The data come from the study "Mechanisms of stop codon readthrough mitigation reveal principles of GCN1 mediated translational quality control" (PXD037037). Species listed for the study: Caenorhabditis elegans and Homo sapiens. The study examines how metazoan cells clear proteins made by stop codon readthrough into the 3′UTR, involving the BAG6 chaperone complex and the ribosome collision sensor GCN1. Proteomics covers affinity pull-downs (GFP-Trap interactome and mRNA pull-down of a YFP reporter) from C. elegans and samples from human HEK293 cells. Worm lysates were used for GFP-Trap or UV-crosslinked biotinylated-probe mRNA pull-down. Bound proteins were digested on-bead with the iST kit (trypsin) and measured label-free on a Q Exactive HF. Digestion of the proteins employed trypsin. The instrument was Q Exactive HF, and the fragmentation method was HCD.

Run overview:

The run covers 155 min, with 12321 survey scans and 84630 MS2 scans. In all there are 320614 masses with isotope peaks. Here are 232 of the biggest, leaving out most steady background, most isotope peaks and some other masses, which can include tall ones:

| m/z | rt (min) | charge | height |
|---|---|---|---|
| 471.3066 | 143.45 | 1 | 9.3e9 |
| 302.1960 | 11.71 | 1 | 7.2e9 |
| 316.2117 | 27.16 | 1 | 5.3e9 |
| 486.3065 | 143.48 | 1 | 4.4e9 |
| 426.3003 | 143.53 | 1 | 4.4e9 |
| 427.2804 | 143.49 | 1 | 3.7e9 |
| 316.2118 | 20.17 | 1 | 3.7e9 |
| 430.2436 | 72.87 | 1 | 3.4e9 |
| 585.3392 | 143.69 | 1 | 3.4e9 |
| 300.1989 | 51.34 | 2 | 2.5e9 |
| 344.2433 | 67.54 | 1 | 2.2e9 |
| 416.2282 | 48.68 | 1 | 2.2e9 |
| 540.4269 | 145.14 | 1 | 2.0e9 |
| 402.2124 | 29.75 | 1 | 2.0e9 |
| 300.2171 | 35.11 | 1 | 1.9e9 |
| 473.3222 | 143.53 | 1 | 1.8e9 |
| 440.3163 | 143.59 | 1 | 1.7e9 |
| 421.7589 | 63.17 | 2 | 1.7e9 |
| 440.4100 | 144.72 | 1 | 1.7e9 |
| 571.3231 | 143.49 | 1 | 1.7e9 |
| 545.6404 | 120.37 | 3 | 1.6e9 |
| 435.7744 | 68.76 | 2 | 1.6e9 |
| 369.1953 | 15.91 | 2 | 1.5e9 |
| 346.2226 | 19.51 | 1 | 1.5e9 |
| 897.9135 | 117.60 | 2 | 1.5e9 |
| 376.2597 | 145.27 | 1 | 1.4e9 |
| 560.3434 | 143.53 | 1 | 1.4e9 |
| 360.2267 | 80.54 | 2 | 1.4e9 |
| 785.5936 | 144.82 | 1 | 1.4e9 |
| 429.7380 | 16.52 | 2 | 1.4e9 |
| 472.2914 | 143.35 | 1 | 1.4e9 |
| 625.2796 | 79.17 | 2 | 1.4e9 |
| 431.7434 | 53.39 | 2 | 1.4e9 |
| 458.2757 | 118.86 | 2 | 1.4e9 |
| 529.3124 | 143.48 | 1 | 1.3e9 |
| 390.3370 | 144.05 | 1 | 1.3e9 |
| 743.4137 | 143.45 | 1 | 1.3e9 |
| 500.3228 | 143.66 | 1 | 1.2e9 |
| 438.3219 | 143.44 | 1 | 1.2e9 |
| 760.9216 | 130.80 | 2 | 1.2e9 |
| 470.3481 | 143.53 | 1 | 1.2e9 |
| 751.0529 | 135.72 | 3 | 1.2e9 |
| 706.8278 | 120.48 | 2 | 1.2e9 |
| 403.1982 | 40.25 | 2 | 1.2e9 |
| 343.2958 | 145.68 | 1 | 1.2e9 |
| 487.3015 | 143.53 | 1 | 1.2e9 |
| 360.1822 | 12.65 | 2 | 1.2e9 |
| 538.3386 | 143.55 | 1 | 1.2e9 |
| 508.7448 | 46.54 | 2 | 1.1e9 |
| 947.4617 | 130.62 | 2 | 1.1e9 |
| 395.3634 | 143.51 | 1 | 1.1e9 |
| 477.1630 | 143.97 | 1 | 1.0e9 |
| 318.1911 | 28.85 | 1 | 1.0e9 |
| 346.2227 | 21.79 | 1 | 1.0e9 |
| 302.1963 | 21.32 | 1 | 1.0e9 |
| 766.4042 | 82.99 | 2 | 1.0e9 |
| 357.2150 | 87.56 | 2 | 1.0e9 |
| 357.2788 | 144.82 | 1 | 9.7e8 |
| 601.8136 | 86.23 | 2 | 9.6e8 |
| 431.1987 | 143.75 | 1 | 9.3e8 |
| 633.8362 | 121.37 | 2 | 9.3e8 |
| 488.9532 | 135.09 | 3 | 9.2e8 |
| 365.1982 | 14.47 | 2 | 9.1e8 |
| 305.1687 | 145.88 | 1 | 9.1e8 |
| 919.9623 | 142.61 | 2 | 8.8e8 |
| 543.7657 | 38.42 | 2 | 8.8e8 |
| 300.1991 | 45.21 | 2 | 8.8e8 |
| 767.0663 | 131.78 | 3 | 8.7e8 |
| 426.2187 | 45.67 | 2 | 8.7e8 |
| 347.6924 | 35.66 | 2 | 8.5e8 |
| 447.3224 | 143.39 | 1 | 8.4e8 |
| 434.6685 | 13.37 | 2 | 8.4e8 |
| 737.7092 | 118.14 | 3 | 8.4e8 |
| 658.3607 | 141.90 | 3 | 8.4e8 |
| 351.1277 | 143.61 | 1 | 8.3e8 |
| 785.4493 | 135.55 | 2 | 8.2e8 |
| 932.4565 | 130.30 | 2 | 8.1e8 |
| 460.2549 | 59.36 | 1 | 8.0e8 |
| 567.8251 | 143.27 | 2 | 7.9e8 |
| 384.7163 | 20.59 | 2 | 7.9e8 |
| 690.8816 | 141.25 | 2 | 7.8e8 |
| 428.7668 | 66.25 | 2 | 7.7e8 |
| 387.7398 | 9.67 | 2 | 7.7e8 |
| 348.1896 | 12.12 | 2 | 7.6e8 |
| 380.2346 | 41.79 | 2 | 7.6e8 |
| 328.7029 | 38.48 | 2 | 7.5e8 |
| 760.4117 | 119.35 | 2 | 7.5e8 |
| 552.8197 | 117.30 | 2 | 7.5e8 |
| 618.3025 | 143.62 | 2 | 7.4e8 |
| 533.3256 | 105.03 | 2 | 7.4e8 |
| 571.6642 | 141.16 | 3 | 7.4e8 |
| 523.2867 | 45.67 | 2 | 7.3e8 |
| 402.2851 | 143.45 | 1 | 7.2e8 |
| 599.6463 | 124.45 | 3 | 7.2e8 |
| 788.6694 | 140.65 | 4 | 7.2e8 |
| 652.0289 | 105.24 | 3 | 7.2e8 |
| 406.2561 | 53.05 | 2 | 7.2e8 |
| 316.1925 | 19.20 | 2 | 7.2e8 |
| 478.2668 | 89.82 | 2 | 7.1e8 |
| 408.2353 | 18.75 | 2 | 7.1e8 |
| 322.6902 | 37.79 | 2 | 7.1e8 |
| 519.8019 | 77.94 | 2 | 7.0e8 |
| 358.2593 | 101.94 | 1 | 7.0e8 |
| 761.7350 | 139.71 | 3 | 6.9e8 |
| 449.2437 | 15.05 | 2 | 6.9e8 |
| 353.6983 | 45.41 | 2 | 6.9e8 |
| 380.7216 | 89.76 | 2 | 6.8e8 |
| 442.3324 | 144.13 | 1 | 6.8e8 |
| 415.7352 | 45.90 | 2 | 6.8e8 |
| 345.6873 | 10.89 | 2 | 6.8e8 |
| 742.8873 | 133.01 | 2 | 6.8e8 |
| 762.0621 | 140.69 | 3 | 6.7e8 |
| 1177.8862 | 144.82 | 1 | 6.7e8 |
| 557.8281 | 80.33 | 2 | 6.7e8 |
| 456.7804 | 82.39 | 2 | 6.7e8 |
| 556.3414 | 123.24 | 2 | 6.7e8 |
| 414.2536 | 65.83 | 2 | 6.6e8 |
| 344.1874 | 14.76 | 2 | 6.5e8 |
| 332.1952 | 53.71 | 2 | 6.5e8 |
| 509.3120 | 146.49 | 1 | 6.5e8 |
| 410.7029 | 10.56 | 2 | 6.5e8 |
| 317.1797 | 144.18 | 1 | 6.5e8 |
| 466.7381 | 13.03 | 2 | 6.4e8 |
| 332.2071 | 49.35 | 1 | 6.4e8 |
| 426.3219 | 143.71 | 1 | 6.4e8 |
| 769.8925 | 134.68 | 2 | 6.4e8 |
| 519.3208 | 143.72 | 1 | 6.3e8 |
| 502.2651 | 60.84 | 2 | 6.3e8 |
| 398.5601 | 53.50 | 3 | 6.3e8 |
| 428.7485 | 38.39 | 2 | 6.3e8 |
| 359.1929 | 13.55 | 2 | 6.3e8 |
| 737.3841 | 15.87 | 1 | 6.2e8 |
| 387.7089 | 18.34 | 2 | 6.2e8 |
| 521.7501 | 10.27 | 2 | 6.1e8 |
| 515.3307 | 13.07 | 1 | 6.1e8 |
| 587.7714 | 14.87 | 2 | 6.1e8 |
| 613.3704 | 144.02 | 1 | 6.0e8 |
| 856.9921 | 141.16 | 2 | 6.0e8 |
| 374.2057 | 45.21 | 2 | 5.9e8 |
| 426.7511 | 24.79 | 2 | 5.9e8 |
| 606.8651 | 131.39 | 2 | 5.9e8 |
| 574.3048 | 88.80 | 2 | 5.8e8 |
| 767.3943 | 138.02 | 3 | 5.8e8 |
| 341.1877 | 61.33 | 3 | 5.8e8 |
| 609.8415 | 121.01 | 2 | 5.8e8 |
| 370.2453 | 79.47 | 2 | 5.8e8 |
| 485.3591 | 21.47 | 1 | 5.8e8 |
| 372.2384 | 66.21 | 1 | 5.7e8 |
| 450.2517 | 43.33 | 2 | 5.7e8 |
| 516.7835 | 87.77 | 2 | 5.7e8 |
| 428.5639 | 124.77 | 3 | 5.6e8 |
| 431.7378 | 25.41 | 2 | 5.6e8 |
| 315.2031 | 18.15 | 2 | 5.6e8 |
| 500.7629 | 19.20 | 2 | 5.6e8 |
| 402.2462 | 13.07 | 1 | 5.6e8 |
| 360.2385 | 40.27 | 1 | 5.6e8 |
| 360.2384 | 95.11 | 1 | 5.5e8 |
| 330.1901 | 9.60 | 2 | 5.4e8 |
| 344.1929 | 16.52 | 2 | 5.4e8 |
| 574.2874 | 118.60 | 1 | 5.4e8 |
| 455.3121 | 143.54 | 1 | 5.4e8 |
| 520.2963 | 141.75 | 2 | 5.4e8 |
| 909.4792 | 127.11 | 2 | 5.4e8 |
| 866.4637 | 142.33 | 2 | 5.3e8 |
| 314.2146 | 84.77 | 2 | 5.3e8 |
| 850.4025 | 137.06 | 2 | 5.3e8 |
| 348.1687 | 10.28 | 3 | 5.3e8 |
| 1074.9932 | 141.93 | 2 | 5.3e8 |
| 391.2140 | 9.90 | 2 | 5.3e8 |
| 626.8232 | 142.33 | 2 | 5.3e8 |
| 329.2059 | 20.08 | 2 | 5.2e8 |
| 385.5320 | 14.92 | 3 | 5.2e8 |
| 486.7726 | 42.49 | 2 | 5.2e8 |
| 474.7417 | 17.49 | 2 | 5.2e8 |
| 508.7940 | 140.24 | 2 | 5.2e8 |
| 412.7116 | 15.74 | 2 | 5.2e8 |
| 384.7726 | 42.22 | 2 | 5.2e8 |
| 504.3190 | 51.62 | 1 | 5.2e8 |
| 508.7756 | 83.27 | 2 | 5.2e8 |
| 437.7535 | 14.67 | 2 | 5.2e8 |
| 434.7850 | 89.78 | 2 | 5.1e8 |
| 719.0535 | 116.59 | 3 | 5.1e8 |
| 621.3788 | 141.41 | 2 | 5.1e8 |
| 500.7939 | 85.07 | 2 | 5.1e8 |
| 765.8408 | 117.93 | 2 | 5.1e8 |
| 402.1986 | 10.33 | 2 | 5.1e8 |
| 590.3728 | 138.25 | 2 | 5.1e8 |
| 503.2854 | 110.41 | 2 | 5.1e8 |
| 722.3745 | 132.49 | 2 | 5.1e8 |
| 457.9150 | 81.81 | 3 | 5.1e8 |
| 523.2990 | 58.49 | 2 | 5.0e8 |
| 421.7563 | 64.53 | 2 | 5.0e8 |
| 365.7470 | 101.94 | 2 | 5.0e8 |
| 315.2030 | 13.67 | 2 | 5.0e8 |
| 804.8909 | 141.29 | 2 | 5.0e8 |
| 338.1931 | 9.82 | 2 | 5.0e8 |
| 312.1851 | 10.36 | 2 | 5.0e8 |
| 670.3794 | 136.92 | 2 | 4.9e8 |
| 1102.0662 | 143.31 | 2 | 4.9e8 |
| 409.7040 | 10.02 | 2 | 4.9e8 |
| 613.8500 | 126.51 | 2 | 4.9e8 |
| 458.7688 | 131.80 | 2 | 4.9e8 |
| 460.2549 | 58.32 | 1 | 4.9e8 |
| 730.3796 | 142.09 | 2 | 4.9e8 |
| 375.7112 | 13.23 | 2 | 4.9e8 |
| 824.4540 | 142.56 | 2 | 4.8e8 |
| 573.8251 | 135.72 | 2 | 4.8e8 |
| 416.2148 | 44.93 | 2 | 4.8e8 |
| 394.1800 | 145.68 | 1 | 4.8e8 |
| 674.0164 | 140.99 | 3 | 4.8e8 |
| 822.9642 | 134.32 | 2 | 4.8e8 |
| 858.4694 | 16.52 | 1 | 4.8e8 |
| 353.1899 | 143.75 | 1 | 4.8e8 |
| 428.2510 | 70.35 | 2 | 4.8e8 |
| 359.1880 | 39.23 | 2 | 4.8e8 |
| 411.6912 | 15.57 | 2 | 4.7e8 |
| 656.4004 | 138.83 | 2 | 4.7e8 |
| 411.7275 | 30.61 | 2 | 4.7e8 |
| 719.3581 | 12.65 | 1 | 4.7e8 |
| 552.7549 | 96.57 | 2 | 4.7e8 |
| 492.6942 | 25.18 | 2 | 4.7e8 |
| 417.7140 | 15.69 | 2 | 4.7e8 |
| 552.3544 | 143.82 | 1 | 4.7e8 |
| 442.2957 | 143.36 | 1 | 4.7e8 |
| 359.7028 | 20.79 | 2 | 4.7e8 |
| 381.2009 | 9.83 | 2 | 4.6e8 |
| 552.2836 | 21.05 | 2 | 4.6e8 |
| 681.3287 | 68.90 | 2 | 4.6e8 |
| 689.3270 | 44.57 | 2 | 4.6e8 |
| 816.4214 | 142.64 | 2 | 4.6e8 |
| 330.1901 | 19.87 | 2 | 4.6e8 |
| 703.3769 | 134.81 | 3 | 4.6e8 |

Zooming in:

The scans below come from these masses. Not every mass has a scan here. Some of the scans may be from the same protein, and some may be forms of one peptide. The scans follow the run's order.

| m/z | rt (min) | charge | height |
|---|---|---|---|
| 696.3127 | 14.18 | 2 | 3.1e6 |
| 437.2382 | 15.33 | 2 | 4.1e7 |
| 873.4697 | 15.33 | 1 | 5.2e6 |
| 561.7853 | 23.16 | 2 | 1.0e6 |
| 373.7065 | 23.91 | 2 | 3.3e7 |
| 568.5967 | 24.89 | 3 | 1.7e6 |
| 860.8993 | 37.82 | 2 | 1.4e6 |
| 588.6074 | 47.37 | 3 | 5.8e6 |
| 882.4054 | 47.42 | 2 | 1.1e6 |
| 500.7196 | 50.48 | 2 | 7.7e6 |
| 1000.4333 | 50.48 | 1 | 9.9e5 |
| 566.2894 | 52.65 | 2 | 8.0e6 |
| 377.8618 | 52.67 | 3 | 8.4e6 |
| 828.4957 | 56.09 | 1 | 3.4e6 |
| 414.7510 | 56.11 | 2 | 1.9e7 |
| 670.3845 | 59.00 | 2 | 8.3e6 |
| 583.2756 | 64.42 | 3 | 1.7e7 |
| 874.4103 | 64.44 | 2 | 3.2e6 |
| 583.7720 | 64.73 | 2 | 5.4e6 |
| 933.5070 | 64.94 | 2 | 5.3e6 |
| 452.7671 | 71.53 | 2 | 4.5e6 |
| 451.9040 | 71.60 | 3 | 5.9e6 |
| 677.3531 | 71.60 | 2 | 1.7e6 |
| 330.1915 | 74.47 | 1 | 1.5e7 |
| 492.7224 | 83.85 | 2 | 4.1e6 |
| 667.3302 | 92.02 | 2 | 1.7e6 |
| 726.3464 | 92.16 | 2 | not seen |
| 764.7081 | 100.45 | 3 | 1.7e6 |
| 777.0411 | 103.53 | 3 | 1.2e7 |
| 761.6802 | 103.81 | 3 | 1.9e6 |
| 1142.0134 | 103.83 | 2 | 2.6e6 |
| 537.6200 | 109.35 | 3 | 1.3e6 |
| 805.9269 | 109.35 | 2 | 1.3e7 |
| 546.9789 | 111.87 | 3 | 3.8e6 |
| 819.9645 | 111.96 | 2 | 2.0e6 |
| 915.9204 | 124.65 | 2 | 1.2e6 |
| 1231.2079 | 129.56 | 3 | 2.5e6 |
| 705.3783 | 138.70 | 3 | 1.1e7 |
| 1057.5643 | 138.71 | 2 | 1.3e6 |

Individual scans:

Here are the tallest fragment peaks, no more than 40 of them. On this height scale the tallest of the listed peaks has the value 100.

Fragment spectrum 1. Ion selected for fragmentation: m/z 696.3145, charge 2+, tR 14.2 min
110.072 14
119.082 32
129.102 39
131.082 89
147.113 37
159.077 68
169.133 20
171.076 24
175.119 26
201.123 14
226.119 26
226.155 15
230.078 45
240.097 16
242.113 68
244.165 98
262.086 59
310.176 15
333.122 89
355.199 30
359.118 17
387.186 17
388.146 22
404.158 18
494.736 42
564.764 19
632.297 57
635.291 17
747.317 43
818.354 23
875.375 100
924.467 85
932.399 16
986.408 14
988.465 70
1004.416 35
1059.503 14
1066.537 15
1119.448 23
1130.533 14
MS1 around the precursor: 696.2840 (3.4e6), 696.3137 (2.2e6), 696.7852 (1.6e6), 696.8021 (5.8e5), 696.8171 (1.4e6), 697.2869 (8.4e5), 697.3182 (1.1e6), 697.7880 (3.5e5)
Putative peptide: TC[Carbamidomethyl]AAPQQGQM[Oxidation]QR
Match probability: 90%
Fragment assignments: y(1) at 175.119, b(2) at 262.086, b(3) at 333.122, b(4) at 404.158, y(8)++ at 494.736, y(5) at 635.291, y(8)-CH4SO at 924.467, y(8) at 988.465, y(9) at 1059.503, y(10)-CH4SO at 1066.537, y(10) at 1130.533
Probably mixed in: SANDEGADGSDEPK (2+, m/z 696.28): y(1) at 147.113, b(2) at 159.077, y(2) at 244.165, b(4) at 388.146, y(7) at 747.317, y(8) at 818.354, y(9) at 875.375, y(10) at 1004.416, y(11) at 1119.448

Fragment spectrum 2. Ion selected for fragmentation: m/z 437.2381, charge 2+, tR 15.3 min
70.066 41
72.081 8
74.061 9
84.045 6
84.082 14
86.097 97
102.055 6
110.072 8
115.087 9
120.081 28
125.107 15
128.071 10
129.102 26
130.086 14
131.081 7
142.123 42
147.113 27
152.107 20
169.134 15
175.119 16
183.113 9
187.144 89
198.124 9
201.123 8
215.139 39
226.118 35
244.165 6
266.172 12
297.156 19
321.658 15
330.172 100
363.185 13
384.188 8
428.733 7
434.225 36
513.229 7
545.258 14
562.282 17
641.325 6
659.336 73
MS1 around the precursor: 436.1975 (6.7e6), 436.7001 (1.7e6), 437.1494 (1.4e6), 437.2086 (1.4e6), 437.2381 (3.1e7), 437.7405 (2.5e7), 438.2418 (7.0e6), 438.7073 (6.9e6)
Putative peptide: LTPQASEK
Match probability: 99%
Fragment assignments: immonium P at 70.066, immonium T at 74.061, immonium E-H2O at 84.045, immonium K-NH3 at 84.082, immonium L/I at 86.097, immonium E at 102.055, y(1)-H2O at 129.102, y(1)-NH3 at 130.086, y(1) at 147.113, a(2) at 187.144, PQ-CO internal at 198.124, b(2) at 215.139, PQ internal at 226.118, PQA internal at 297.156, y(6)-NH3++ at 321.658, y(6)++ at 330.172, y(3) at 363.185, PQAS internal at 384.188, y(4) at 434.225, PQASE internal at 513.229, y(5)-NH3 at 545.258, y(5) at 562.282, y(6)-H2O at 641.325, y(6) at 659.336

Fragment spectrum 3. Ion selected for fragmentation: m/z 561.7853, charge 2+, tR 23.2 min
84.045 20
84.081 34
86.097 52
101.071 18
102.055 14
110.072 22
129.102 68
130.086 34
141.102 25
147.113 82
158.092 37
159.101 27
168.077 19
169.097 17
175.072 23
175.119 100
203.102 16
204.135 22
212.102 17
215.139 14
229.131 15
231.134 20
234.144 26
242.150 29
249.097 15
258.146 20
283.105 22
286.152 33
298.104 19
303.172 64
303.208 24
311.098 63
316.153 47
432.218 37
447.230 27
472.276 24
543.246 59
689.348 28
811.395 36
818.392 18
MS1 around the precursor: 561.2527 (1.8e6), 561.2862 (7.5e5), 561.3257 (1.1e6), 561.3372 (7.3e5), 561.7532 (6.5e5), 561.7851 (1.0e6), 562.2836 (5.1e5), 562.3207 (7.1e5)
Putative peptide: APNTSYAAAQK via the M+1 peak
Match probability: 40%
Alternative assignments: RNQEYERK [5%]; none of these [55%]
Fragment assignments, assuming the first: immonium Q-NH3 at 84.045, immonium K-NH3 at 84.081, immonium Q at 101.071, y(1)-H2O at 129.102, y(1)-NH3 at 130.086, a(2) at 141.102, y(1) at 147.113, b(2) at 169.097, y(2)-NH3 at 258.146

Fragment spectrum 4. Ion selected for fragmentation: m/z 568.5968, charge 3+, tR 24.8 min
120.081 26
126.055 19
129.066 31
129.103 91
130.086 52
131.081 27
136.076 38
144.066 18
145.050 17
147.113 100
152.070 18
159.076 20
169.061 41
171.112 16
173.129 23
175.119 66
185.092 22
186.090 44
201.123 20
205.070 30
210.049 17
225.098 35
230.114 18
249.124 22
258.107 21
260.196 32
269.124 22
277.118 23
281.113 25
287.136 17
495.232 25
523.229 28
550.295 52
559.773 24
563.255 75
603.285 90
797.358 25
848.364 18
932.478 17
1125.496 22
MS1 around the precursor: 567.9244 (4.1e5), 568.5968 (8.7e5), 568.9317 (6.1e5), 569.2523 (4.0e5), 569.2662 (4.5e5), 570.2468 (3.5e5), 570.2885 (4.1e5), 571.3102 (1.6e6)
Putative peptide: unidentified

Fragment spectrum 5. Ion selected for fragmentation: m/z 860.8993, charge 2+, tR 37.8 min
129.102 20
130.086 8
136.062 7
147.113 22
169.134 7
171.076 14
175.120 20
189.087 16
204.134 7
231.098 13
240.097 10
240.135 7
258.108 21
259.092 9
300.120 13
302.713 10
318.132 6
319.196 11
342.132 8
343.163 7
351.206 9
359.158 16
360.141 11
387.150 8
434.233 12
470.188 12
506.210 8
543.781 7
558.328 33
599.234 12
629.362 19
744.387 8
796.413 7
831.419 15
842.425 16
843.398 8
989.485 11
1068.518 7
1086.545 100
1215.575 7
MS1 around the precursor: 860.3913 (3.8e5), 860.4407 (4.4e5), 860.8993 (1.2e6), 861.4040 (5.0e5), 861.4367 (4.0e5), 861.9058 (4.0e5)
Putative peptide: TSSTEEPSASDAPAATAK
Match probability: 99%
Fragment assignments: y(1)-H2O at 129.102, y(1)-NH3 at 130.086, y(1) at 147.113, b(2)-H2O at 171.076, b(2) at 189.087, TE internal at 231.098, APA internal at 240.135, b(3)-H2O at 258.108, EE internal at 259.092, STE-H2O internal at 300.120, STE internal at 318.132, y(3) at 319.196, TEE-H2O internal at 342.132, PSAS internal at 343.163, b(4)-H2O at 359.158, TEE internal at 360.141, b(5) at 506.210, y(12)++ at 543.781, y(6) at 558.328, y(7) at 629.362, y(8) at 744.387, y(9) at 831.419, y(11) at 989.485, y(12)-H2O at 1068.518, y(12) at 1086.545, y(13) at 1215.575

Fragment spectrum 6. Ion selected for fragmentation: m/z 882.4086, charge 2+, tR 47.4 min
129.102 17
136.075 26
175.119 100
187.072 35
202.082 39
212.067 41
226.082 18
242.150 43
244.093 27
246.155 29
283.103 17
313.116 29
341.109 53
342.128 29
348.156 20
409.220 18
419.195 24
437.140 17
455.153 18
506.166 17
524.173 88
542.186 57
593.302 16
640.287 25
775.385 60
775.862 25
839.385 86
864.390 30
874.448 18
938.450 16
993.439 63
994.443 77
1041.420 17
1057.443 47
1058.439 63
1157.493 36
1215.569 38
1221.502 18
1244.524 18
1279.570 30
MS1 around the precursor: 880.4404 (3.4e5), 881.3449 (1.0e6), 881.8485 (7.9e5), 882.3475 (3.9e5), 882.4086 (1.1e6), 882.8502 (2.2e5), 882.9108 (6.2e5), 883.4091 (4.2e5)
Putative peptide: LQENPEDVPHGEM[Oxidation]PR
Match probability: 90%
Fragment assignments: y(1) at 175.119, b(2) at 242.150, PED internal at 342.128, y(11)++ at 640.287, y(7)-CH4SO at 775.385, y(7) at 839.385, y(8)-CH4SO at 874.448, y(8) at 938.450, y(11)-CH4SO at 1215.569, y(11) at 1279.570

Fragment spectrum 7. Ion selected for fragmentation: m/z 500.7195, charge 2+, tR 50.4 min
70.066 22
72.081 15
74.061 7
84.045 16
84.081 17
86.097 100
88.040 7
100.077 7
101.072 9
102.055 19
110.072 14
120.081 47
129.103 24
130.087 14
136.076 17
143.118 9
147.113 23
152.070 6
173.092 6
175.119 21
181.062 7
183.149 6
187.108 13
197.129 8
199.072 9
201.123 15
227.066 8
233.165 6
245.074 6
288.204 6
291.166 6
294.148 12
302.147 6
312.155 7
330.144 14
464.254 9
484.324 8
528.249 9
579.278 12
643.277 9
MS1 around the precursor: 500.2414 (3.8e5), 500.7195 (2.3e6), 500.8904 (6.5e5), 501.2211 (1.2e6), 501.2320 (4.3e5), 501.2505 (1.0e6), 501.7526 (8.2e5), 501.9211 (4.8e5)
Putative peptide: EDIDSFM[Oxidation]K
Match probability: 99%
Fragment assignments: immonium E-H2O at 84.045, immonium K-NH3 at 84.081, immonium L/I at 86.097, immonium D at 88.040, a(1) at 102.055, immonium F at 120.081, y(1)-H2O at 129.103, y(1)-NH3 at 130.087, y(1) at 147.113, b(2)-H2O at 227.066, b(2) at 245.074, y(2) at 294.148, y(4)-CH4SO at 464.254, y(4) at 528.249, y(5)-CH4SO at 579.278, y(5) at 643.277

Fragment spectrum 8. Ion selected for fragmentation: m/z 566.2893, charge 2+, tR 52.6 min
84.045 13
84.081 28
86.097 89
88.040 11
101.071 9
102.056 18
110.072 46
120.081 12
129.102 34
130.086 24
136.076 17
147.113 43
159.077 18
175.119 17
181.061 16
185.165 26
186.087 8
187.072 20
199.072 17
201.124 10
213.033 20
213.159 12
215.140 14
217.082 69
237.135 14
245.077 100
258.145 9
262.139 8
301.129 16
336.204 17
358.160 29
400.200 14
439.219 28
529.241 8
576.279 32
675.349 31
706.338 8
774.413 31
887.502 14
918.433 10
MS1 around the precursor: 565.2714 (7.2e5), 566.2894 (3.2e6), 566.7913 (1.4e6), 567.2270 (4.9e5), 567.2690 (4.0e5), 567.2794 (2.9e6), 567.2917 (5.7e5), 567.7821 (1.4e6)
Putative peptide: DELVVHYEK
Match probability: 99%
Fragment assignments: immonium E-H2O at 84.045, immonium K-NH3 at 84.081, immonium L/I at 86.097, a(1) at 88.040, immonium E at 102.056, immonium H at 110.072, y(1)-H2O at 129.102, y(1)-NH3 at 130.086, immonium Y at 136.076, y(1) at 147.113, LV-CO internal at 185.165, LV internal at 213.159, a(2) at 217.082, VH internal at 237.135, b(2) at 245.077, y(2)-H2O at 258.145, HY internal at 301.129, VVH internal at 336.204, b(3) at 358.160, VHY internal at 400.200, y(3) at 439.219, VHYE internal at 529.241, y(4) at 576.279, y(5) at 675.349, y(6) at 774.413, y(7) at 887.502

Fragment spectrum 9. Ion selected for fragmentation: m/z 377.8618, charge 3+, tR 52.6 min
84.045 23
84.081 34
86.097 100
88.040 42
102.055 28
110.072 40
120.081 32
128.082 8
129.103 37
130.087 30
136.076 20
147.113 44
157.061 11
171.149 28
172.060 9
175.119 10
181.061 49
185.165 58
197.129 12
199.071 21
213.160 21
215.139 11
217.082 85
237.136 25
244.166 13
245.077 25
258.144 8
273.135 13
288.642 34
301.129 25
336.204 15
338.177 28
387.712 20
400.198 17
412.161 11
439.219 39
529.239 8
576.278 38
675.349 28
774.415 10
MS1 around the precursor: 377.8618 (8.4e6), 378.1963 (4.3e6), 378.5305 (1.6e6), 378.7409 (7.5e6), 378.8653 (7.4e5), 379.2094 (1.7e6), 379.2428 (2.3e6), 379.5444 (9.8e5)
The same neutral mass as scan 8, at another charge and at about the same time. Shared peaks include scan 8's b(2), y(1), y(3), y(4), y(5) and y(6).
Putative peptide: DELVVHYEK
Match probability: 99%
Fragment assignments: immonium E-H2O at 84.045, immonium K-NH3 at 84.081, immonium L/I at 86.097, a(1) at 88.040, immonium E at 102.055, immonium H at 110.072, y(1)-H2O at 129.103, y(1)-NH3 at 130.087, immonium Y at 136.076, y(1) at 147.113, LV-CO internal at 185.165, LV internal at 213.160, a(2) at 217.082, VH internal at 237.136, b(2) at 245.077, y(2)-H2O at 258.144, HY-CO internal at 273.135, y(4)++ at 288.642, HY internal at 301.129, VVH internal at 336.204, y(5)++ at 338.177, y(6)++ at 387.712, VHY internal at 400.198, y(3) at 439.219, VHYE internal at 529.239, y(4) at 576.278, y(5) at 675.349, y(6) at 774.415

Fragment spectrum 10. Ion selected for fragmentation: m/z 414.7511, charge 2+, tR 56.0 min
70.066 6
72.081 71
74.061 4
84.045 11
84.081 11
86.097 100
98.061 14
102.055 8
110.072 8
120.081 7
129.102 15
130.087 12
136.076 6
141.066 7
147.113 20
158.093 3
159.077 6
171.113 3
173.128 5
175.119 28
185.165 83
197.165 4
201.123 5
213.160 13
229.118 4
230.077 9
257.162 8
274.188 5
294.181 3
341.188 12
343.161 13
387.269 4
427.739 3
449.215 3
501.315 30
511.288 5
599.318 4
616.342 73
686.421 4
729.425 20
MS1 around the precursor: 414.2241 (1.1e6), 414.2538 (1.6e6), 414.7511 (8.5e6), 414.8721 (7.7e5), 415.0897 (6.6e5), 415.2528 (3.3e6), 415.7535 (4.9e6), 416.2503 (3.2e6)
Putative peptide: VIDNLVR
Match probability: 98%
Fragment assignments: immonium V at 72.081, immonium L/I at 86.097, y(1)-NH3 at 158.093, y(1) at 175.119, a(2) at 185.165, ID-CO internal at 201.123, b(2) at 213.160, ID internal at 229.118, DN internal at 230.077, y(2)-NH3 at 257.162, y(2) at 274.188, IDN internal at 343.161, y(3) at 387.269, y(4) at 501.315, y(5)-NH3 at 599.318, y(5) at 616.342, y(6) at 729.425

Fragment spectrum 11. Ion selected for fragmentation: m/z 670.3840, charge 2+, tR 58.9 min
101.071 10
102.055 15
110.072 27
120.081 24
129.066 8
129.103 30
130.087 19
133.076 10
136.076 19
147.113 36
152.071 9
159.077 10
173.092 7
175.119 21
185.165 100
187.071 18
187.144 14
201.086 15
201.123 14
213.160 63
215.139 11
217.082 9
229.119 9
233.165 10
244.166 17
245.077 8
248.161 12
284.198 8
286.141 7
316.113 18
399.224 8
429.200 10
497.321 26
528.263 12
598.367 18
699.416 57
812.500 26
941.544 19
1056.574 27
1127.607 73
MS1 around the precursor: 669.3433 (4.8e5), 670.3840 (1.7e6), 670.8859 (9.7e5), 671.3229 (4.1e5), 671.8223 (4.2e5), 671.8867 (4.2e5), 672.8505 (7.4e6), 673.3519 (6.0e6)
Putative peptide: IVADEITTPRPK
Match probability: 99%
Fragment assignments: immonium E at 102.055, y(1)-H2O at 129.103, y(1)-NH3 at 130.087, y(1) at 147.113, AD-CO internal at 159.077, a(2) at 185.165, AD internal at 187.071, IT-CO internal at 187.144, b(2) at 213.160, IT internal at 215.139, DE-CO internal at 217.082, y(2) at 244.166, DE internal at 245.077, b(3) at 284.198, VAD internal at 286.141, ADE internal at 316.113, b(4) at 399.224, ADEI internal at 429.200, y(4) at 497.321, b(5) at 528.263, y(5) at 598.367, y(6) at 699.416, y(7) at 812.500, y(8) at 941.544, y(9) at 1056.574, y(10) at 1127.607

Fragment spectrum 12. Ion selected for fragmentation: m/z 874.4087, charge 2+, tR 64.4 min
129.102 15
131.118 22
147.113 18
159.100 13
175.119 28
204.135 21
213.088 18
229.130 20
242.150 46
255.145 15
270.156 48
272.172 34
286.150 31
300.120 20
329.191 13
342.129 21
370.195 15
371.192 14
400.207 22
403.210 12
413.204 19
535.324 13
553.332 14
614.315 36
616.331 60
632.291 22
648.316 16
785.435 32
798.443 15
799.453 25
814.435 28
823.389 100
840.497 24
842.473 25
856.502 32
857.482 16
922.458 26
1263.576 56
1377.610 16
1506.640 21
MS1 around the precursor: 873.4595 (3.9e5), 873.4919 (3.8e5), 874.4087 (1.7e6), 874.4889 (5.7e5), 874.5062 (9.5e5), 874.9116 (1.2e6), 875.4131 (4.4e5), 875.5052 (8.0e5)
Against scan 6, the neutral mass is about 16.00 Da lighter. The peaks in common include that scan's b(2) and y(1). Shifted by that mass, divided by the ion's charge: that scan's y(7) to 823.389, y(8) to 922.458, y(11) to 1263.576, y(11)++ to 632.291.
Putative peptide: LQENPEDVPHGEMPR
Match probability: 99%
Fragment assignments: y(1) at 175.119, b(2) at 242.150, y(2)-NH3 at 255.145, y(2) at 272.172, PED internal at 342.129, b(3) at 371.192, y(3) at 403.210, y(11)++ at 632.291, y(7) at 823.389, y(8) at 922.458, y(11) at 1263.576, y(12) at 1377.610

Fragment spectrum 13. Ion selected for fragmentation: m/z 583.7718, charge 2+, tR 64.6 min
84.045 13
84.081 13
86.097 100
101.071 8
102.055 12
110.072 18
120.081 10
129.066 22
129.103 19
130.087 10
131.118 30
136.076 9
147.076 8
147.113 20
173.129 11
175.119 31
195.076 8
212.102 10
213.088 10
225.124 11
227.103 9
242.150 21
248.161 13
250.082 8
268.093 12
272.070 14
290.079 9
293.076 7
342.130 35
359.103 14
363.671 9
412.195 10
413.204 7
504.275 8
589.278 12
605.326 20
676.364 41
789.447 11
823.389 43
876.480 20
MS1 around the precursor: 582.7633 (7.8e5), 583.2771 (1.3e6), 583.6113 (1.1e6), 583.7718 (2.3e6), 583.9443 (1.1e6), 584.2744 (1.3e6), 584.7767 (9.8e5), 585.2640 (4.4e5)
Putative peptide: EDVPHGEMPR
Match probability: 60%
Alternative assignments: none of these [40%]
Fragment assignments: immonium E-H2O at 84.045, a(1) at 102.055, immonium H at 110.072, y(1) at 175.119, y(6)++ at 363.671, y(7)++ at 412.195, y(5) at 589.278, y(7) at 823.389

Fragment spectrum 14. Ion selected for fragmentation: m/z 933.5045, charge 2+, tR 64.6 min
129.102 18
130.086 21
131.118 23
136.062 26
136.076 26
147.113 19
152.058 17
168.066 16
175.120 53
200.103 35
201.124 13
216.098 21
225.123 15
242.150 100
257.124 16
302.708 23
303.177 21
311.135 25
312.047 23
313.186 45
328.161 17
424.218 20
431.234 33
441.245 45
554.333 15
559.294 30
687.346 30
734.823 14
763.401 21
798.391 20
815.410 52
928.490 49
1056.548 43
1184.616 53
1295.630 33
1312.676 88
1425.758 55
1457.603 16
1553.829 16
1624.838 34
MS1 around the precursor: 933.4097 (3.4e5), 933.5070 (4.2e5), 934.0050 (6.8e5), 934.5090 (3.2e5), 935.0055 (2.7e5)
Putative peptide: IQAQIQQQIQQQQQR
Match probability: 99%
Fragment assignments: y(1) at 175.120, QA internal at 200.103, b(2)-NH3 at 225.123, b(2) at 242.150, QQ internal at 257.124, y(2) at 303.177, b(3) at 313.186, QAQ internal at 328.161, b(4)-NH3 at 424.218, y(3) at 431.234, b(4) at 441.245, b(5) at 554.333, y(4) at 559.294, y(5) at 687.346, y(6)-NH3 at 798.391, y(6) at 815.410, y(7) at 928.490, y(8) at 1056.548, y(9) at 1184.616, y(10)-NH3 at 1295.630, y(10) at 1312.676, y(11) at 1425.758, y(12) at 1553.829, y(13) at 1624.838

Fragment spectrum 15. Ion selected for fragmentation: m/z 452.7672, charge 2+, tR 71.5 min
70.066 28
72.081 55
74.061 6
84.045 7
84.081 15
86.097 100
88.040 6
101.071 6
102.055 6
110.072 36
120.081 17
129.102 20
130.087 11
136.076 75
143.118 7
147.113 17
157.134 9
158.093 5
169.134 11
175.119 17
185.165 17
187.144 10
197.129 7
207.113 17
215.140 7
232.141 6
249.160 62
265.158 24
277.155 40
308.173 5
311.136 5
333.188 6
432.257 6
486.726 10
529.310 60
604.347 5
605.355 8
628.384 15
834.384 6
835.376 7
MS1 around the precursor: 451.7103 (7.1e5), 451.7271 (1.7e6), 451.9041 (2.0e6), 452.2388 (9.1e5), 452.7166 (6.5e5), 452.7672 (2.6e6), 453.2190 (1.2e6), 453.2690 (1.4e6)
Putative peptide: YLVPVASR
Match probability: 99%
Fragment assignments: immonium P at 70.066, immonium V at 72.081, immonium L/I at 86.097, immonium Y at 136.076, y(1)-NH3 at 158.093, VP-CO internal at 169.134, y(1) at 175.119, VP internal at 197.129, a(2) at 249.160, y(5)++ at 265.158, b(2) at 277.155, y(3) at 333.188, y(4) at 432.257, y(5) at 529.310, y(6) at 628.384

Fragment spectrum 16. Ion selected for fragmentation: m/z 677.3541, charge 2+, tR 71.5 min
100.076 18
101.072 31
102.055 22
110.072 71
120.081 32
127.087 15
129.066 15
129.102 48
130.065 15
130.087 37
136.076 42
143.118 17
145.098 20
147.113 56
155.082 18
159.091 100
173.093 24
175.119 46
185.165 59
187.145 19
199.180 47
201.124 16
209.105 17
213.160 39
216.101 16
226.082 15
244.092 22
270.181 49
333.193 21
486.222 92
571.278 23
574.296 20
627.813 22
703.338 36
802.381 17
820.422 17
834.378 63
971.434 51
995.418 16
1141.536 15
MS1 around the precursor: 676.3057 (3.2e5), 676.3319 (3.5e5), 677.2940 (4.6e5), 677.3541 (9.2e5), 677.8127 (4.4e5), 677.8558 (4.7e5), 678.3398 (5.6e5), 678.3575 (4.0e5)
Putative peptide: VLGIHMETSGPGR
Match probability: 99%
Fragment assignments: immonium E at 102.055, immonium H at 110.072, GP-CO internal at 127.087, GP internal at 155.082, y(1) at 175.119, a(2) at 185.165, b(2) at 213.160, b(3) at 270.181, y(9)++ at 486.222, y(11)++ at 571.278, y(6) at 574.296, y(12)++ at 627.813, y(7) at 703.338, y(8) at 834.378, y(9) at 971.434, y(11) at 1141.536

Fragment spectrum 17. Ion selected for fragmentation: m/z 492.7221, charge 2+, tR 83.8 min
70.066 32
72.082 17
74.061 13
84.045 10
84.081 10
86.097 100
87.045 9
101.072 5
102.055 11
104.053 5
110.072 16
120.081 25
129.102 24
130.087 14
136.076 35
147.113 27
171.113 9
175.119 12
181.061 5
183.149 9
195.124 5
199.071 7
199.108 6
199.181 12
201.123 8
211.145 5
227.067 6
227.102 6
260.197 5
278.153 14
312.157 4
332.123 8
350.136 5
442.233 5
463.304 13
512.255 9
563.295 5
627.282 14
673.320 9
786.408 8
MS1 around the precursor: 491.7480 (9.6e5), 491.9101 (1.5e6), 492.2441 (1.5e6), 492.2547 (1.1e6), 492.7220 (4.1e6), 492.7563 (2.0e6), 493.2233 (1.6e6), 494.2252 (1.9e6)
Against scan 7, this peptide measures about 15.99 Da lighter. Shared peaks include scan 7's y(1). Shifted by that mass: scan 7's y(2) to 278.153, y(4) to 512.255, y(5) to 627.282.
Putative peptide: EDIDSFMK
Match probability: 95%
Fragment assignments: immonium E-H2O at 84.045, immonium K-NH3 at 84.081, immonium L/I at 86.097, a(1) at 102.055, immonium M at 104.053, immonium F at 120.081, y(1)-H2O at 129.102, y(1)-NH3 at 130.087, y(1) at 147.113, b(2)-H2O at 227.067, y(2) at 278.153, DSF-H2O internal at 332.123, DSF internal at 350.136, y(4) at 512.255, y(5) at 627.282

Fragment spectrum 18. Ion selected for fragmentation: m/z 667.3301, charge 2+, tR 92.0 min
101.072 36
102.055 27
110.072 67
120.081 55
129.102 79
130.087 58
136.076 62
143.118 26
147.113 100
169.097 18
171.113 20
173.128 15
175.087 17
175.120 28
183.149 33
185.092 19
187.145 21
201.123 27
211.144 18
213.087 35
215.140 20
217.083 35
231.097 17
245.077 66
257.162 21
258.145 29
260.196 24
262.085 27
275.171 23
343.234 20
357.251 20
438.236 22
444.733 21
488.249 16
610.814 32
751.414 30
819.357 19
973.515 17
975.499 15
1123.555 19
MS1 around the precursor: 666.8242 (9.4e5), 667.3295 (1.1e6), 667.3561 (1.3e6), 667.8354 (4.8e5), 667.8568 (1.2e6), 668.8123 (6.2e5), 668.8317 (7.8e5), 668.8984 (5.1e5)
Putative peptide: M[Oxidation]NVGNWVLEQK
Match probability: 50%
Alternative assignments: DELSHFESQLK via the M+1 peak [25%]; none of these [25%]
Fragment assignments, assuming the first: immonium Q at 101.072, immonium E at 102.055, y(1)-H2O at 129.102, y(1)-NH3 at 130.087, y(1) at 147.113, y(2)-H2O at 257.162, y(2)-NH3 at 258.145, b(2) at 262.085, y(2) at 275.171, y(8) at 973.515, b(10)-CH4SO at 1123.555

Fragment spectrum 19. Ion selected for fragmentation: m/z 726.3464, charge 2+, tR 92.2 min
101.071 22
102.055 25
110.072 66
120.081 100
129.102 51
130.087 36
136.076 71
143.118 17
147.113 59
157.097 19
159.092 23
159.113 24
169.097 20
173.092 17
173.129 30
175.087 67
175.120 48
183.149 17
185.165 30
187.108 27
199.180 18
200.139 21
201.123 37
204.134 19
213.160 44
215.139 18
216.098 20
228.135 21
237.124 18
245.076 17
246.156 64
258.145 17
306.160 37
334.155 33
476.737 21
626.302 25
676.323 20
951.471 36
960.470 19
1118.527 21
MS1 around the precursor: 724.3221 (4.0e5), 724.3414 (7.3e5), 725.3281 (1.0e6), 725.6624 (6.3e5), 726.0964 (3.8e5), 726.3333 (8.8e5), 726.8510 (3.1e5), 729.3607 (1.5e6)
Putative peptide: FWEEALANENTK
Match probability: 90%
Fragment assignments: immonium E at 102.055, immonium F at 120.081, y(1)-H2O at 129.102, y(1)-NH3 at 130.087, y(1) at 147.113, immonium W at 159.092, a(2) at 306.160, b(2) at 334.155, y(6) at 676.323, y(10) at 1118.527

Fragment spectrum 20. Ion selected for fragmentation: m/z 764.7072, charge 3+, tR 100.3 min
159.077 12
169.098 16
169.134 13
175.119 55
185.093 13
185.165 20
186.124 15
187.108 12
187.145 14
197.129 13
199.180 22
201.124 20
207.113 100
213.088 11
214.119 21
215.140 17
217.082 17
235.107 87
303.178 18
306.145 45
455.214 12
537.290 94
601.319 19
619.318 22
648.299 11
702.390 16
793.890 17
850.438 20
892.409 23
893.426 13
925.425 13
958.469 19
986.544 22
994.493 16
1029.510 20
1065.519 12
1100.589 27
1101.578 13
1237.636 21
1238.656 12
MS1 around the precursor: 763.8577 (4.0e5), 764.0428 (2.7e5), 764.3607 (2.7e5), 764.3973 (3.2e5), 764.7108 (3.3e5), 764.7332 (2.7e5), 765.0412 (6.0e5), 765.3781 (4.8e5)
Putative peptide: YAAASELSFDHNGNLNTNVVR
Match probability: 99%
Fragment assignments: AS internal at 159.077, y(1) at 175.119, NV-CO internal at 186.124, LS internal at 201.124, a(2) at 207.113, NV internal at 214.119, SE internal at 217.082, b(2) at 235.107, b(3) at 306.145, y(11)++ at 619.318, y(6) at 702.390, y(14)++ at 793.890, y(15)++ at 850.438, y(17)++ at 958.469, y(9) at 986.544, y(19)++ at 1029.510, y(10) at 1100.589, y(11) at 1237.636

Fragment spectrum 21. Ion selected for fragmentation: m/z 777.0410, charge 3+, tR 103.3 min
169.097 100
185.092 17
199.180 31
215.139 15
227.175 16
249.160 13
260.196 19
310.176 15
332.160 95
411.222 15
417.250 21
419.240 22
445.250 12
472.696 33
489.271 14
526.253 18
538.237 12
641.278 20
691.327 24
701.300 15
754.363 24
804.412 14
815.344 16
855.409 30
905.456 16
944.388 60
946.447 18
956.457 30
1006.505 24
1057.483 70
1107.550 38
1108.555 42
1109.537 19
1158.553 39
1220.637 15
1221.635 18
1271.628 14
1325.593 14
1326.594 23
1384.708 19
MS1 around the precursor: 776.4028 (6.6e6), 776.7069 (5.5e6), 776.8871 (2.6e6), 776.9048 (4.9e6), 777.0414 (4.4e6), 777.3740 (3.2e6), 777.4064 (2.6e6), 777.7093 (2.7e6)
Putative peptide: no confident match

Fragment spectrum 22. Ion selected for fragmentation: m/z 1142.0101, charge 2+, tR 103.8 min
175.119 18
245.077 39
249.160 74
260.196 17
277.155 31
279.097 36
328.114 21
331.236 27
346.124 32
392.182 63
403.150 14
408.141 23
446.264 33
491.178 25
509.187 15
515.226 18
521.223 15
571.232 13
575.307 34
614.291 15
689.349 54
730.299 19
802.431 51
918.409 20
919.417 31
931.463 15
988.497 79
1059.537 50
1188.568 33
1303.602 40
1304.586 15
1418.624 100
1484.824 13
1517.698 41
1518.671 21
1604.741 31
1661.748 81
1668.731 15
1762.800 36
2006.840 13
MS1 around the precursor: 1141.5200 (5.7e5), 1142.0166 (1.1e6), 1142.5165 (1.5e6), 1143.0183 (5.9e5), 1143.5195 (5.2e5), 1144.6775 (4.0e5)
Putative peptide: IYDETGSVDDEAGELNEDALK
Match probability: 99%
Fragment assignments: DE internal at 245.077, a(2) at 249.160, y(2) at 260.196, b(2) at 277.155, YD internal at 279.097, DET-H2O internal at 328.114, y(3) at 331.236, DET internal at 346.124, b(3) at 392.182, DETG internal at 403.150, YDE internal at 408.141, y(4) at 446.264, YDET internal at 509.187, b(4) at 521.223, y(5) at 575.307, y(6) at 689.349, y(7) at 802.431, y(8) at 931.463, y(9) at 988.497, y(10) at 1059.537, y(11) at 1188.568, y(12) at 1303.602, y(13) at 1418.624, y(14) at 1517.698, y(15) at 1604.741, y(16) at 1661.748, y(17) at 1762.800, y(19) at 2006.840

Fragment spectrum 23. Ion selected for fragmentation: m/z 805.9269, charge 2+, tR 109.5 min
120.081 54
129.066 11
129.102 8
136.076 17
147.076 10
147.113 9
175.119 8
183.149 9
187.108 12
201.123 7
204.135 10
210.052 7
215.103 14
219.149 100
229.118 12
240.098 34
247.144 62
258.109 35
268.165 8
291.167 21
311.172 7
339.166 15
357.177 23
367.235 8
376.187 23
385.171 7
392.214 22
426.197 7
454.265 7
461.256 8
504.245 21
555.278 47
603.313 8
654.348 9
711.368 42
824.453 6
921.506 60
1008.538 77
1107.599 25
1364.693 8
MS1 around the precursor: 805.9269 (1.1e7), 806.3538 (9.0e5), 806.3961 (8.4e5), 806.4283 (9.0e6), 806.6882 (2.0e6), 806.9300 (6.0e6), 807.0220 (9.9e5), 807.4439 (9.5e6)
Putative peptide: FVEQVSPIGVYTSGK
Match probability: 99%
Fragment assignments: immonium F at 120.081, y(1)-H2O at 129.102, immonium Y at 136.076, y(1) at 147.113, y(2)-NH3 at 187.108, VE-CO internal at 201.123, y(2) at 204.135, a(2) at 219.149, VE internal at 229.118, EQ-H2O internal at 240.098, b(2) at 247.144, EQ internal at 258.109, PIG internal at 268.165, y(3) at 291.167, VEQ-H2O internal at 339.166, VEQ internal at 357.177, PIGV internal at 367.235, b(3) at 376.187, y(4) at 392.214, y(9)++ at 461.256, b(4) at 504.245, y(5) at 555.278, b(5) at 603.313, y(6) at 654.348, y(7) at 711.368, y(8) at 824.453, y(9) at 921.506, y(10) at 1008.538, y(11) at 1107.599

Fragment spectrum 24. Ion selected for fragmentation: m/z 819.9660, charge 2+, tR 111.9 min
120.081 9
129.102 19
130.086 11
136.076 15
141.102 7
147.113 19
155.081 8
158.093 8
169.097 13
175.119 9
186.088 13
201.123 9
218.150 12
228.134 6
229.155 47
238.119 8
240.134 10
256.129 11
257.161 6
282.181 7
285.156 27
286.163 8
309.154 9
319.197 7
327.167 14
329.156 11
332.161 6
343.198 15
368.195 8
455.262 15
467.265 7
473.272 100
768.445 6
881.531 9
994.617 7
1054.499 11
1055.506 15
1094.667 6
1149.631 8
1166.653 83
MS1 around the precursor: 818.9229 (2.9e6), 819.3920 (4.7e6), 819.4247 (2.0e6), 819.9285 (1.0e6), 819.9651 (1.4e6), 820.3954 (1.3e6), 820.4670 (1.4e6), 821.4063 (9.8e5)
Putative peptide: RGDINVLLLGDPGTAK
Match probability: 99%
Fragment assignments: y(1)-H2O at 129.102, y(1)-NH3 at 130.086, y(1) at 147.113, PG internal at 155.081, y(2)-NH3 at 201.123, y(2) at 218.150, IN internal at 228.134, PGT-H2O internal at 238.119, PGT internal at 256.129, y(3) at 319.197, PGTA internal at 327.167, b(3) at 329.156, y(5)-H2O at 455.262, y(5) at 473.272, b(7) at 768.445, b(8) at 881.531, b(9) at 994.617, b(11)-NH3 at 1149.631, b(11) at 1166.653

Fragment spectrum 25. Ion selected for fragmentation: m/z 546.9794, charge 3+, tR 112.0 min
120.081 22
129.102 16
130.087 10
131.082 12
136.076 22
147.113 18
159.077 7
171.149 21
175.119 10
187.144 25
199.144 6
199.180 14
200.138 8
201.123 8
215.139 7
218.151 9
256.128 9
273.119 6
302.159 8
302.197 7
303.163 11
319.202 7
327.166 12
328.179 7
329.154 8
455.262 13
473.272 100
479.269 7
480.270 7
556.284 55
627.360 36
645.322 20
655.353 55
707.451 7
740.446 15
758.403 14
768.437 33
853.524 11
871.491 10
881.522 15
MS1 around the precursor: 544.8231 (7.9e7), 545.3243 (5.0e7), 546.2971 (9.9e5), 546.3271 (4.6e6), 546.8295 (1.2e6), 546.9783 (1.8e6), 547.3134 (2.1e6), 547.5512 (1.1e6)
The same neutral mass as scan 24, in a different charge state and at about the same time. Shared peaks include that scan's b(3), b(7), b(8), y(1), y(2), y(3) and y(5).
Putative peptide: RGDINVLLLGDPGTAK
Match probability: 99%
Fragment assignments: y(1)-H2O at 129.102, y(1)-NH3 at 130.087, GT-CO internal at 131.082, y(1) at 147.113, GT internal at 159.077, y(2)-H2O at 200.138, y(2)-NH3 at 201.123, y(2) at 218.151, PGT internal at 256.128, y(3) at 319.202, PGTA internal at 327.166, b(6)++ at 328.179, b(3) at 329.154, y(5)-H2O at 455.262, y(5) at 473.272, b(5) at 556.284, a(6) at 627.360, y(7) at 645.322, b(6) at 655.353, a(7) at 740.446, y(8) at 758.403, b(7) at 768.437, a(8) at 853.524, y(9) at 871.491, b(8) at 881.522

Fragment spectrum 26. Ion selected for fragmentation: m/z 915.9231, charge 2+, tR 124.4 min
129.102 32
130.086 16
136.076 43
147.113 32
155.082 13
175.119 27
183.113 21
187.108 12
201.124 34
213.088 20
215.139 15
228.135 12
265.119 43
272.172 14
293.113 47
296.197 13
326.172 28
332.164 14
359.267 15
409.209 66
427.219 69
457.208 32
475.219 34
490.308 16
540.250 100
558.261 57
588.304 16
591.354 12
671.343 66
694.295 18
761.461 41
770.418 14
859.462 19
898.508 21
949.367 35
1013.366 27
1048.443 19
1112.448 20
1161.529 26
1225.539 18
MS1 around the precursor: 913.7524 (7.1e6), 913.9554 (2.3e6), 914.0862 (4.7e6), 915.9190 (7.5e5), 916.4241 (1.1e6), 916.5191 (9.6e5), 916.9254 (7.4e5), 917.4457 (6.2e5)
Putative peptide: EYLSILVGM[Oxidation]DTSDDEK
Match probability: 90%
Fragment assignments: y(1)-H2O at 129.102, y(1)-NH3 at 130.086, immonium Y at 136.076, y(1) at 147.113, a(2) at 265.119, b(2) at 293.113, b(4)-H2O at 475.219, b(5)-H2O at 588.304, y(6) at 694.295, y(9) at 1013.366, y(10)-CH4SO at 1048.443, y(10) at 1112.448, y(11)-CH4SO at 1161.529, y(11) at 1225.539

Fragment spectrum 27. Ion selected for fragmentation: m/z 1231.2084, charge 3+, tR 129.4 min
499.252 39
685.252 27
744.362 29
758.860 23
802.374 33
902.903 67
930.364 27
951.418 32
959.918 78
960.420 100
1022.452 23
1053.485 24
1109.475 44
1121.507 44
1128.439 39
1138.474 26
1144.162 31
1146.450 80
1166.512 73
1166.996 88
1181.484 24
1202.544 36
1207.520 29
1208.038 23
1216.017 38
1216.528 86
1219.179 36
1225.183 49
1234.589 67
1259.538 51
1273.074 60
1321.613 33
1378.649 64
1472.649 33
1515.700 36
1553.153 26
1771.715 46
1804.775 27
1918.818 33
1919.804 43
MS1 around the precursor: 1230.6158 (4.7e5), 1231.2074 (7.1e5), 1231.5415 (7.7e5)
Putative peptide: TYDDEIREVISGHSSDNPSDNVISENDDSHTEL via the M+2 peak
Match probability: 70%
Alternative assignments: TYDDEIREVISGHSSDNPSDN[Deamidated]VISENDDSHTEL via the M+1 peak [10%]; TYDDEIREVISGHSSDN[Deamidated]PSDNVISENDDSHTEL via the M+1 peak [5%]
Fragment assignments, assuming the first: y(4) at 499.252, b(16)++ at 902.903, y(8) at 930.364, b(17)-NH3++ at 951.418, b(17)++ at 959.918, b(17)++ isotope at 960.420, b(8) at 1022.452, b(20)++ at 1109.475, b(9) at 1121.507, y(10)-H2O at 1128.439, y(10) at 1146.450, b(21)++ at 1166.512, b(22)-NH3++ at 1207.520, b(22)++ at 1216.017, b(22)++ isotope at 1216.528, b(10) at 1234.589, y(11) at 1259.538, b(11) at 1321.613, b(12) at 1378.649, y(13) at 1472.649, b(13) at 1515.700, b(16) at 1804.775, b(17) at 1918.818

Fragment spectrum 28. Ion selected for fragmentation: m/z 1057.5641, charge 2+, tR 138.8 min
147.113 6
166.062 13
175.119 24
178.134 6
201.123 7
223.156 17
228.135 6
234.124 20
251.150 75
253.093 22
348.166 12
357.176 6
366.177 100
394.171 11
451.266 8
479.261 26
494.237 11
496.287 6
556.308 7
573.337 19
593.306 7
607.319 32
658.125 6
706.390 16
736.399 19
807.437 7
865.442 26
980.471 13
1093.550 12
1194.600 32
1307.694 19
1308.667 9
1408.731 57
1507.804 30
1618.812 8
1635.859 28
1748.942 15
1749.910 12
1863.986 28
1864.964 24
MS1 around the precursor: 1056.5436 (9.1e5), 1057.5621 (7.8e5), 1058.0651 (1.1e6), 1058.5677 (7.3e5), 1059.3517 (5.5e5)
Putative peptide: LHDIQVTLTLDEYPTSLR
Match probability: 99%
Fragment assignments: y(1) at 175.119, VT internal at 201.123, a(2) at 223.156, QV internal at 228.135, b(2) at 251.150, HD internal at 253.093, b(3)-H2O at 348.166, DIQ internal at 357.176, b(3) at 366.177, a(4) at 451.266, b(4) at 479.261, HDIQ internal at 494.237, y(5)-NH3 at 556.308, y(5) at 573.337, b(5) at 607.319, b(6) at 706.390, y(6) at 736.399, b(7) at 807.437, y(7) at 865.442, y(8) at 980.471, y(9) at 1093.550, y(10) at 1194.600, y(11) at 1307.694, y(12) at 1408.731, y(13) at 1507.804, y(14) at 1635.859, y(15) at 1748.942, y(16) at 1863.986

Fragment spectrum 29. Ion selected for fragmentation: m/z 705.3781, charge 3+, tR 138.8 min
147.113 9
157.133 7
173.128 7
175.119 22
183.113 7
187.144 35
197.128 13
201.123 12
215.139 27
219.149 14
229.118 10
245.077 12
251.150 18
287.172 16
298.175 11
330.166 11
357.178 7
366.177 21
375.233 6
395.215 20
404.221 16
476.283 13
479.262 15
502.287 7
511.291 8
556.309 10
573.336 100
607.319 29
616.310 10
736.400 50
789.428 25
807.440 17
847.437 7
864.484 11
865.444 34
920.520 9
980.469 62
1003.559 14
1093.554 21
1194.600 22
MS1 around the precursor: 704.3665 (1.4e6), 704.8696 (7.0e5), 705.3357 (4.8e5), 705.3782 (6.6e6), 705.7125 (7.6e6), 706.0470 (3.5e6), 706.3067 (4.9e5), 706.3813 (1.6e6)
Same neutral mass as scan 28, at another charge and at about the same time. Shared peaks include scan 28's b(7), y(1), y(5), y(6), y(7), y(8), y(9) and y(10).
Putative peptide: LHDIQVTLTLDEYPTSLR
Match probability: 99%
Fragment assignments: VT-CO internal at 173.128, y(1) at 175.119, VT-H2O internal at 183.113, TL-CO internal at 187.144, TL-H2O internal at 197.128, VT internal at 201.123, TL internal at 215.139, DI internal at 229.118, DE internal at 245.077, b(2) at 251.150, y(5)++ at 287.172, TLD internal at 330.166, DIQ internal at 357.178, b(3) at 366.177, y(3) at 375.233, b(7)-H2O++ at 395.215, b(7)++ at 404.221, y(4) at 476.283, b(4) at 479.262, b(9)-H2O++ at 502.287, b(9)++ at 511.291, y(5)-NH3 at 556.309, y(5) at 573.336, b(5) at 607.319, y(6) at 736.400, b(7)-H2O at 789.428, b(7) at 807.440, y(7)-H2O at 847.437, y(7) at 865.444, b(8) at 920.520, y(8) at 980.469, b(9)-H2O at 1003.559, y(9) at 1093.554, y(10) at 1194.600

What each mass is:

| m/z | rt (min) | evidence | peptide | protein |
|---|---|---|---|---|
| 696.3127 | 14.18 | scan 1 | TC[Carbamidomethyl]AAPQQGQM[Oxidation]QR | mcm-5 |
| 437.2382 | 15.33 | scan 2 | LTPQASEK | mcm-5 |
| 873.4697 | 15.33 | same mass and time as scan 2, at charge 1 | LTPQASEK | mcm-5 |
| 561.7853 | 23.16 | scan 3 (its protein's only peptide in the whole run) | APNTSYAAAQK via the M+1 peak (only a guess) | mcd-1, if the peptide is right (rests on one peptide) |
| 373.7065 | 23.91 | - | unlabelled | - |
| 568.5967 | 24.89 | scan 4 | unlabelled | - |
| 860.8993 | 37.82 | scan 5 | TSSTEEPSASDAPAATAK | lin-40 |
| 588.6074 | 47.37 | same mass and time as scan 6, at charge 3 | LQENPEDVPHGEM[Oxidation]PR | mcm-5 |
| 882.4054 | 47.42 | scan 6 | LQENPEDVPHGEM[Oxidation]PR | mcm-5 |
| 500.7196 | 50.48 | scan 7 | EDIDSFM[Oxidation]K | dnj-23 |
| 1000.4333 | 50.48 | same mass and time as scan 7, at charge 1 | EDIDSFM[Oxidation]K | dnj-23 |
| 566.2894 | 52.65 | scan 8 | DELVVHYEK | dnj-23 |
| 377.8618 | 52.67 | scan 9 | DELVVHYEK | dnj-23 |
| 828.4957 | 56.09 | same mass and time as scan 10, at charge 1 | VIDNLVR | mcm-5 |
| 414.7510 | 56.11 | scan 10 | VIDNLVR | mcm-5 |
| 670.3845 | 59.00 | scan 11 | IVADEITTPRPK | mcm-5 |
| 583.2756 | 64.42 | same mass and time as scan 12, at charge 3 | LQENPEDVPHGEMPR | mcm-5 |
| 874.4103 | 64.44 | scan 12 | LQENPEDVPHGEMPR | mcm-5 |
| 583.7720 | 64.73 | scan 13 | EDVPHGEMPR (uncertain) | mcm-5, if the peptide is right |
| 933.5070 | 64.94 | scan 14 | IQAQIQQQIQQQQQR | lin-40 |
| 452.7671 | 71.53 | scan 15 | YLVPVASR | lin-40 |
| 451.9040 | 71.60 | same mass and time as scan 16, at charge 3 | VLGIHMETSGPGR | mcm-5 |
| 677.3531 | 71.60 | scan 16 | VLGIHMETSGPGR | mcm-5 |
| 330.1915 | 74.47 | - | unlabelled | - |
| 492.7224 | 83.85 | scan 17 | EDIDSFMK | dnj-23 |
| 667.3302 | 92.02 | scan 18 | M[Oxidation]NVGNWVLEQK (uncertain) | uggt-1, if the peptide is right |
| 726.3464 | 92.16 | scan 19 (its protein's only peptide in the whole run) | FWEEALANENTK | B0361.3 (rests on one peptide) |
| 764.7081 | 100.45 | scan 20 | YAAASELSFDHNGNLNTNVVR | uggt-1 |
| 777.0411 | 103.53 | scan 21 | unlabelled | - |
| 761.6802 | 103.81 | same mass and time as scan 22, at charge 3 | IYDETGSVDDEAGELNEDALK | dnj-23 |
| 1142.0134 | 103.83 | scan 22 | IYDETGSVDDEAGELNEDALK | dnj-23 |
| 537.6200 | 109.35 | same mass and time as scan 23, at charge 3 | FVEQVSPIGVYTSGK | mcm-5 |
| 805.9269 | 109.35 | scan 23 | FVEQVSPIGVYTSGK | mcm-5 |
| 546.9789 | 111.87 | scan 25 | RGDINVLLLGDPGTAK | mcm-5 |
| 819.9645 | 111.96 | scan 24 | RGDINVLLLGDPGTAK | mcm-5 |
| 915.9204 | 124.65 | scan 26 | EYLSILVGM[Oxidation]DTSDDEK | uggt-1 |
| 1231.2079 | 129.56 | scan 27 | TYDDEIREVISGHSSDNPSDNVISENDDSHTEL via the M+2 peak (uncertain) | uggt-1 |
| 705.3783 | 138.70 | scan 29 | LHDIQVTLTLDEYPTSLR | mcm-5 |
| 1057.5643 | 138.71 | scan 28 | LHDIQVTLTLDEYPTSLR | mcm-5 |

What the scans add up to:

- Scans 1, 2, 6, 10, 11, 12, 16, 23, 24, 25, 28 and 29: 9 peptides of DNA replication licensing factor mcm-5 (mcm-5, Q21902). These scans cover residues 105-116, 121-138, 196-207, 230-244, 295-307, 371-386, 392-406, 594-601 and 736-742 of its 759 residues. Scan 13 may belong here too.
- Scans 5, 14 and 15: 3 peptides of DIOX_N domain-containing protein (lin-40, O61907). These scans cover residues 151-168, 446-453 and 725-739 of its 1022 residues.
- Scans 7, 8, 9, 17 and 22: 3 peptides of J domain-containing protein (dnj-23, Q22751). These scans cover residues 78-98, 110-117 and 127-135 of its 242 residues.
- Scans 20, 26 and 27: 3 peptides of UDP-Glucose Glycoprotein glucosylTransferase (uggt-1, Q9GPA0). These scans cover residues 393-408, 997-1017 and 1461-1493 of its 1493 residues. Scan 18 may belong here too.